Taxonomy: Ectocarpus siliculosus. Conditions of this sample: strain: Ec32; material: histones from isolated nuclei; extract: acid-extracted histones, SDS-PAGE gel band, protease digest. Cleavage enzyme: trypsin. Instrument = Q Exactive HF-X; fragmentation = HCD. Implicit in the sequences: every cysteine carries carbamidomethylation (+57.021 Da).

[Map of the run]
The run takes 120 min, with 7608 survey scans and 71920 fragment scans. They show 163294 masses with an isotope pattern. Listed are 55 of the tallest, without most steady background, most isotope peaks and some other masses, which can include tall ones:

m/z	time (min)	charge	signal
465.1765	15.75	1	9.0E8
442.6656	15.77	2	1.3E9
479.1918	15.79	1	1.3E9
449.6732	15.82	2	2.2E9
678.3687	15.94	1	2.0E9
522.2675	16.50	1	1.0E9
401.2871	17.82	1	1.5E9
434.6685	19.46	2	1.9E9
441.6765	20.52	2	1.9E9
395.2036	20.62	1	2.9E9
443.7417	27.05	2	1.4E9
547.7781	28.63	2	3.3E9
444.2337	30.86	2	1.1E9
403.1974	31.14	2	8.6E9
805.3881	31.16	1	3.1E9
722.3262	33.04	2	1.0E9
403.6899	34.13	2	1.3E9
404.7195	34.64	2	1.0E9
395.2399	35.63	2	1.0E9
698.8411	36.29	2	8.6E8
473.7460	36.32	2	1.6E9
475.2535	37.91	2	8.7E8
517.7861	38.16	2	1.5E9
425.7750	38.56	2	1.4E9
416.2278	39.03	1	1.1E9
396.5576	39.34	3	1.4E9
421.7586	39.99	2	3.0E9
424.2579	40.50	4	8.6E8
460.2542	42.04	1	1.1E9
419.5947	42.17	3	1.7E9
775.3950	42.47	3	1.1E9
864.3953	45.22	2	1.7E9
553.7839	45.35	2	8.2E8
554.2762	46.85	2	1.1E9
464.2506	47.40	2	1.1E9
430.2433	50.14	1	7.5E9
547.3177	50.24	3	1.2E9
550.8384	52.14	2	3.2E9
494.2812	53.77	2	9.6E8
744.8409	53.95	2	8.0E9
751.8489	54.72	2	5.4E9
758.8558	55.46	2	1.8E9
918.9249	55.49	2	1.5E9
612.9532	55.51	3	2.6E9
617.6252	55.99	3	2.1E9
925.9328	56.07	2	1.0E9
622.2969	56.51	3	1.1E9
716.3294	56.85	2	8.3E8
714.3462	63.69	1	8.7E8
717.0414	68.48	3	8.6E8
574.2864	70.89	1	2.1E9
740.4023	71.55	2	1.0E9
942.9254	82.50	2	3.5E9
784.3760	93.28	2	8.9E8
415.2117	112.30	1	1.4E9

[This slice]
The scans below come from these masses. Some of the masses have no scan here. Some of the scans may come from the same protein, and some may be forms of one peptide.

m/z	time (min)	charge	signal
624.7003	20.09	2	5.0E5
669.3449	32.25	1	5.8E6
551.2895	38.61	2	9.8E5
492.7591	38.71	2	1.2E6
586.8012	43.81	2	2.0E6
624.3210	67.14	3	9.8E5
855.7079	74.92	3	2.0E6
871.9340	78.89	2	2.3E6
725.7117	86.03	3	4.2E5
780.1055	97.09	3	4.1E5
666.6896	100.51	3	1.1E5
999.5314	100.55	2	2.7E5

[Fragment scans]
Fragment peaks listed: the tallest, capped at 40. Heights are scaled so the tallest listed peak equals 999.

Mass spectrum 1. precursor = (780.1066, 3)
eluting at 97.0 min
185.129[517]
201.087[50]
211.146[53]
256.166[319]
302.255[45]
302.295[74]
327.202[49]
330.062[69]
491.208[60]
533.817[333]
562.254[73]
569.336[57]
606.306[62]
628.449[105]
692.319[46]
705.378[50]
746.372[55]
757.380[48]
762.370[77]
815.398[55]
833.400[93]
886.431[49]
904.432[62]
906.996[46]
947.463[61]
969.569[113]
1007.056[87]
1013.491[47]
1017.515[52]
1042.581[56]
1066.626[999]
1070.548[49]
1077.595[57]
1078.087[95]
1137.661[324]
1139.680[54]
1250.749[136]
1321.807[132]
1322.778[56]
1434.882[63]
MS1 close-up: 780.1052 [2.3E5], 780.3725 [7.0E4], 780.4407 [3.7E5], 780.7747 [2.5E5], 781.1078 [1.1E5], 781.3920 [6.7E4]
Match: ALAASLDDFLALAPPEDLRLVK 0.99
Protein: Uncharacterized protein (Esi_0183_0063, D7FNZ8)
Marked peaks: b2 185.129, b3 256.166, b4 327.202, y9^2 533.817, y10^2 569.336, y5 628.449, b8 757.380, b9-H2O 886.431, b9 904.432, y8 969.569, b10 1017.515, y9 1066.626, b11-H2O 1070.548, y20^2 1077.595, y10 1137.661, y11 1250.749, y13 1434.882

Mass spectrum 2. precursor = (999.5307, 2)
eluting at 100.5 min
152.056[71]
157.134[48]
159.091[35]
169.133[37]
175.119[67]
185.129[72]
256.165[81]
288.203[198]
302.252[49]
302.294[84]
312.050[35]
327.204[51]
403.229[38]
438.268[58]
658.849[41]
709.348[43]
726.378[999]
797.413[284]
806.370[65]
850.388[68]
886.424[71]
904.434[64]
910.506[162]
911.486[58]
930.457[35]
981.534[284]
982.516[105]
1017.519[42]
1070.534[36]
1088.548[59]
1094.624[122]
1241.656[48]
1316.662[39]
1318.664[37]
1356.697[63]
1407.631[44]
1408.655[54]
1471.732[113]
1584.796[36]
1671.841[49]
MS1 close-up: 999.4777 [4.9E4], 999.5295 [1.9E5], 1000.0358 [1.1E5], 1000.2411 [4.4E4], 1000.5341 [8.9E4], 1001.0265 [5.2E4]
Against scan 1, this peptide measures about 340.25 Da lighter. The peaks in common include that scan's b2, b3, b4, b9 and b10. Shifted by that mass: that scan's y5 to 288.203 (y2 here), y9 to 726.378 (y6 here), y10 to 797.413 (y7 here), y11 to 910.506 (y8 here), y13 to 1094.624 (y10 here).
Match: ALAASLDDFLALAPPEDLR 0.99
Protein: Uncharacterized protein (Esi_0183_0063, D7FNZ8)
Marked peaks: a2 157.134, y1 175.119, b2 185.129, b3 256.165, y2 288.203, b4 327.204, y3 403.229, y6-NH3 709.348, y6 726.378, y7 797.413, b9-H2O 886.424, b9 904.434, y8 910.506, y9 981.534, b10 1017.519, b11-H2O 1070.534, b11 1088.548, y10 1094.624, y12 1356.697, y13 1471.732, y14 1584.796, y15 1671.841

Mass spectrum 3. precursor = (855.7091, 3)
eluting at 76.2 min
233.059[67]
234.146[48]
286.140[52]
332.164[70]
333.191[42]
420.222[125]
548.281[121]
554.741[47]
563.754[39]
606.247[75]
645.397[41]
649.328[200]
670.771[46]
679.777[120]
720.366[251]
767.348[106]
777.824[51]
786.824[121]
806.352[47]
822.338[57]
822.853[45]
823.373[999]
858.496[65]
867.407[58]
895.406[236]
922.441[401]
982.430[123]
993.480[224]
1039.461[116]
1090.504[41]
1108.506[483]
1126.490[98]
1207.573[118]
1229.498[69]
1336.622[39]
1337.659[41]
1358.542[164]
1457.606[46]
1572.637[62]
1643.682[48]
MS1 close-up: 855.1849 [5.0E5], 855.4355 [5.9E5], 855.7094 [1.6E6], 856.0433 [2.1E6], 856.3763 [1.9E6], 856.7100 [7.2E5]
Match: no confident match

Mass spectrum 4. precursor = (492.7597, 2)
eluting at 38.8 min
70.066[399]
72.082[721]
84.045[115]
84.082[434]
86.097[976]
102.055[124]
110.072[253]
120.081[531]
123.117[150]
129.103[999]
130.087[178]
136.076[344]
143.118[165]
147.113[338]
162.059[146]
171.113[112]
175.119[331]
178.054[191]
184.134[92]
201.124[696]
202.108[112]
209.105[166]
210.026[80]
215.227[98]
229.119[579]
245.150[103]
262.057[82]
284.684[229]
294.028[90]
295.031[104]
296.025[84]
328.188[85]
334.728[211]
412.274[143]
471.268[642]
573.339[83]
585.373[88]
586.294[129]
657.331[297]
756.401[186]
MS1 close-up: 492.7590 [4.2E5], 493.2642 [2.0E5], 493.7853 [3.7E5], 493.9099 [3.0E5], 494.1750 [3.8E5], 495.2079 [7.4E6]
Match: DLVADPARQ 0.75
Protein: Uncharacterized protein (Esi_0183_0063, D7FNZ8), if the peptide is right
Marked peaks: immonium P 70.066, immonium V 72.082, immonium Q-NH3 84.045, immonium L/I 86.097, internal VA-CO 143.118, internal VA 171.113, a2 201.124, b2 229.119, b3 328.188, y4 471.268, y5 586.294, y6 657.331, y7 756.401

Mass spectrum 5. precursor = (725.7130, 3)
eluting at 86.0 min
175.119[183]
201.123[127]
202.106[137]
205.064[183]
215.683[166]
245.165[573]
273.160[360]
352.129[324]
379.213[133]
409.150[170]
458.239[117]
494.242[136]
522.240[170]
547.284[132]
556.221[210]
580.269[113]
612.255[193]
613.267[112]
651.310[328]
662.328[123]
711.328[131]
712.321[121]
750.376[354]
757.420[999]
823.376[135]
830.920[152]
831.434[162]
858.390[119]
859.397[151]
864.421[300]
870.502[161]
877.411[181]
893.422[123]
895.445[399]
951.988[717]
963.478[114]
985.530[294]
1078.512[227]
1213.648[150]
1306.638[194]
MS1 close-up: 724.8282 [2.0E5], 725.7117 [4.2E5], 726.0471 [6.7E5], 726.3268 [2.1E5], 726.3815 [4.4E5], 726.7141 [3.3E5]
Match: SLANGGEAPAHSPTGSRRRPR selected as M+1 0.30 or RDSAVALEGLLFDVSAPCVR 0.05
Marked peaks under the best match: y1 175.119, b2 201.123, b11-H2O^2 494.242, b7-NH3 612.255, b19^2 951.988

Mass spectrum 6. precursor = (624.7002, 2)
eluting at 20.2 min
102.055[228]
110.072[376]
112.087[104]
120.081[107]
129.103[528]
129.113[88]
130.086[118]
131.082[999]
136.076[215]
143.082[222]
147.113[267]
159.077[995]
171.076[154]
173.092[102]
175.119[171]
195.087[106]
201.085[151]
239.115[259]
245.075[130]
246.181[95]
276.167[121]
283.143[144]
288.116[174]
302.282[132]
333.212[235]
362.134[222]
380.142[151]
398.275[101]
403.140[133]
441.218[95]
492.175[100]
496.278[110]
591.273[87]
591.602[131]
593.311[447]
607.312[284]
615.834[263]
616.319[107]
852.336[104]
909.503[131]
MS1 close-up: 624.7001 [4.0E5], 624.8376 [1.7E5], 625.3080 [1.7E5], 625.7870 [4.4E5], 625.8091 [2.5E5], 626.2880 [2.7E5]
Match: unidentified

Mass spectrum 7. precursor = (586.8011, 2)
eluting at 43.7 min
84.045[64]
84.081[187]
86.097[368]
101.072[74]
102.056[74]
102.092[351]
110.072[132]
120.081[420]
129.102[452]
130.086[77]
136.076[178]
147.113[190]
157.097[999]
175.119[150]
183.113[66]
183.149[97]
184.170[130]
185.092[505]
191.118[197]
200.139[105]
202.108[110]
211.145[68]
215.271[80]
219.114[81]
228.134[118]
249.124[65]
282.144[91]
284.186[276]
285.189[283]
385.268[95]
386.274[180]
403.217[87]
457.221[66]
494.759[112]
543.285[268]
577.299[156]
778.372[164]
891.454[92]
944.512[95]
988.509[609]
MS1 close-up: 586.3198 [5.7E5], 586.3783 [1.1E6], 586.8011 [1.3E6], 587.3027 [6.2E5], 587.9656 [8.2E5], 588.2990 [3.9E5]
Match: SPPLSNPDFAK 0.99
Protein: Uncharacterized protein (Esi_0183_0063, D7FNZ8)
Marked peaks: immonium K-NH3 84.081, immonium L/I 86.097, immonium F 120.081, y1-H2O 129.102, y1-NH3 130.086, y1 147.113, a2 157.097, internal PL-CO 183.149, b2 185.092, internal FA-CO 191.118, y2-H2O 200.139, internal PL 211.145, internal FA 219.114, b3 282.144, y9^2 494.759, y10^2 543.285, y5 577.299, y7 778.372, y8 891.454, y9 988.509

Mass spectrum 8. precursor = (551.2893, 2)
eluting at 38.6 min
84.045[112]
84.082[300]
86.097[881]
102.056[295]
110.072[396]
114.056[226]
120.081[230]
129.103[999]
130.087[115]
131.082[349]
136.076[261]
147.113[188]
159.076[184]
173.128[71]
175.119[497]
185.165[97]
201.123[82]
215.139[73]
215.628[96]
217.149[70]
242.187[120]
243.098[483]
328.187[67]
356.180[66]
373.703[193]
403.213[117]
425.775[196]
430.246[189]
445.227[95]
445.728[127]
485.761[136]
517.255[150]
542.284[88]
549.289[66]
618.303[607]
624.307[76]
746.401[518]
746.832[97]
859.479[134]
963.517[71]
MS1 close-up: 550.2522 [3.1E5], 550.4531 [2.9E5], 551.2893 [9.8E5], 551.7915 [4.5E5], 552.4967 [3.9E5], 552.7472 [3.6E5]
Match: [+42.0106]-AEIKTNPMR 0.99
Protein: 50S ribosomal protein L5, chloroplastic (Esi_0175_0012, D7FN46)
Marked peaks: immonium E-H2O 84.045, immonium K-NH3 84.082, immonium L/I 86.097, immonium E 102.056, b1 114.056, y1 175.119, internal IK 242.187, b2 243.098, a3 328.187, b3 356.180, y6^2 373.703, y3 403.213, y7^2 430.246, y8-H2O^2 485.761, y4 517.255, precursor-H2O^2 542.284, y5 618.303, y6 746.401, y7 859.479

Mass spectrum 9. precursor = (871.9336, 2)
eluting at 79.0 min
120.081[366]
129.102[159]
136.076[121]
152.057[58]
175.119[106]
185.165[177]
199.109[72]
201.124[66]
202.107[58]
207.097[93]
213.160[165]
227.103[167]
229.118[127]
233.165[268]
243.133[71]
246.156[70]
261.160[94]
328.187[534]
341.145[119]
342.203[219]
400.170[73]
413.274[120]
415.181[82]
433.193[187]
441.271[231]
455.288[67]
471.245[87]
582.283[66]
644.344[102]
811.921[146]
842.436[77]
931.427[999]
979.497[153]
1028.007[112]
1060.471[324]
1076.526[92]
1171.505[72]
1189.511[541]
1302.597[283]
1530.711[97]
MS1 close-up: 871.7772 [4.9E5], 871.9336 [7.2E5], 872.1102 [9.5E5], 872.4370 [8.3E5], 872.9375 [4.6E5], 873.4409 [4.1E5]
Match: VLDLLEEPSGWEEAR 0.99
Protein: Uncharacterized protein (Esi_0183_0063, D7FNZ8)
Marked peaks: y1 175.119, a2 185.165, internal EP-CO 199.109, internal LD-CO 201.124, b2 213.160, internal EP 227.103, internal LD 229.118, internal LE 243.133, y2 246.156, b3 328.187, internal LDL 342.203, a4 413.274, b4 441.271, internal LDLL 455.288, internal DLLE 471.245, y8 931.427, y9 1060.471, y10-H2O 1171.505, y10 1189.511, y11 1302.597, y13 1530.711

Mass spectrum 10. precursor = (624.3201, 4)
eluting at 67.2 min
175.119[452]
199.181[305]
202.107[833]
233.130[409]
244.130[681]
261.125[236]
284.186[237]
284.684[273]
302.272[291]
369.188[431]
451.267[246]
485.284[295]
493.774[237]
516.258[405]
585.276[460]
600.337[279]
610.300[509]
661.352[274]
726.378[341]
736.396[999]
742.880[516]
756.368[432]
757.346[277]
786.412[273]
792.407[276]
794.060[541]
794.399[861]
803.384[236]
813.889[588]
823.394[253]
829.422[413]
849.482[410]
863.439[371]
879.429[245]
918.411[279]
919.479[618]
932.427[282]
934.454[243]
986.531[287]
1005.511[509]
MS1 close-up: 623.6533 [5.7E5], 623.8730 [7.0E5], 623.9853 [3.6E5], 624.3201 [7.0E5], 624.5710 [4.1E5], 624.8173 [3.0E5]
Match: ILDRYSDSNWEKHILGDLYR selected as M+1 0.90
Protein: Uncharacterized protein (Esi_0183_0063, D7FNZ8)
Marked peaks: y1 175.119, a2 199.181, y3 451.267, y8^2 493.774, y6 736.396, y18^3 756.368, y19^3 794.060, y19^3 iso1 794.399, b13-H2O^2 813.889, y7 849.482, b14^2 879.429, y8 986.531

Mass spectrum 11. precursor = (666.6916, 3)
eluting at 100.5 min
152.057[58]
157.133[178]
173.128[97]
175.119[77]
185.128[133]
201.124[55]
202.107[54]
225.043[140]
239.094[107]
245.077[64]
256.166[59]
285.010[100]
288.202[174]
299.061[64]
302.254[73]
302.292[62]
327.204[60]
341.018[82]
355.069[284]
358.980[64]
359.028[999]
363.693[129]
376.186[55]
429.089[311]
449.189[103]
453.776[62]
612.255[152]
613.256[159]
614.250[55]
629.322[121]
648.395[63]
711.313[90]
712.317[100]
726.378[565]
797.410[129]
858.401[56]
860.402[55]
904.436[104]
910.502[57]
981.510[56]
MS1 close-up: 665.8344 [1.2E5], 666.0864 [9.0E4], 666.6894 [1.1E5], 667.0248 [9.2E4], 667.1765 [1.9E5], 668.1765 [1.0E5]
Same neutral mass as scan 2, at another charge and at about the same time. Shared peaks include that scan's b3, b4, b9, y1, y2, y6, y7 and y8.
Match: ALAASLDDFLALAPPEDLR 0.99
Protein: Uncharacterized protein (Esi_0183_0063, D7FNZ8)
Marked peaks: a2 157.133, y1 175.119, b2 185.128, b3 256.166, y2 288.202, b4 327.204, y6^2 363.693, internal DFL 376.186, y5 629.322, y6 726.378, y7 797.410, b9 904.436, y8 910.502

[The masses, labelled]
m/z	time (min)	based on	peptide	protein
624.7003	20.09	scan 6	unknown	-
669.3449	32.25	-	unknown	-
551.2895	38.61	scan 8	[+42.0106]-AEIKTNPMR	50S ribosomal protein L5, chloroplastic (D7FN46)
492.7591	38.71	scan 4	DLVADPARQ (uncertain)	Uncharacterized protein (D7FNZ8), if the peptide is right
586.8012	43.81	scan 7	SPPLSNPDFAK	Uncharacterized protein (D7FNZ8)
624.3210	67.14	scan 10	ILDRYSDSNWEKHILGDLYR selected as M+1	Uncharacterized protein (D7FNZ8)
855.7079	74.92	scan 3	unknown	-
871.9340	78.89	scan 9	VLDLLEEPSGWEEAR	Uncharacterized protein (D7FNZ8)
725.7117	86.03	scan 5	SLANGGEAPAHSPTGSRRRPR selected as M+1 (only a guess)	-
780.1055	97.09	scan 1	ALAASLDDFLALAPPEDLRLVK	Uncharacterized protein (D7FNZ8)
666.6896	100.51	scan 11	ALAASLDDFLALAPPEDLR	Uncharacterized protein (D7FNZ8)
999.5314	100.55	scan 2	ALAASLDDFLALAPPEDLR	Uncharacterized protein (D7FNZ8)

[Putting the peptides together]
- Scans 1, 2, 7, 9, 10 and 11: 5 peptides of Uncharacterized protein (Esi_0183_0063, D7FNZ8). These scans cover residues 116-130, 135-165 and 206-227 of its 236 residues. Scan 4 may belong here too.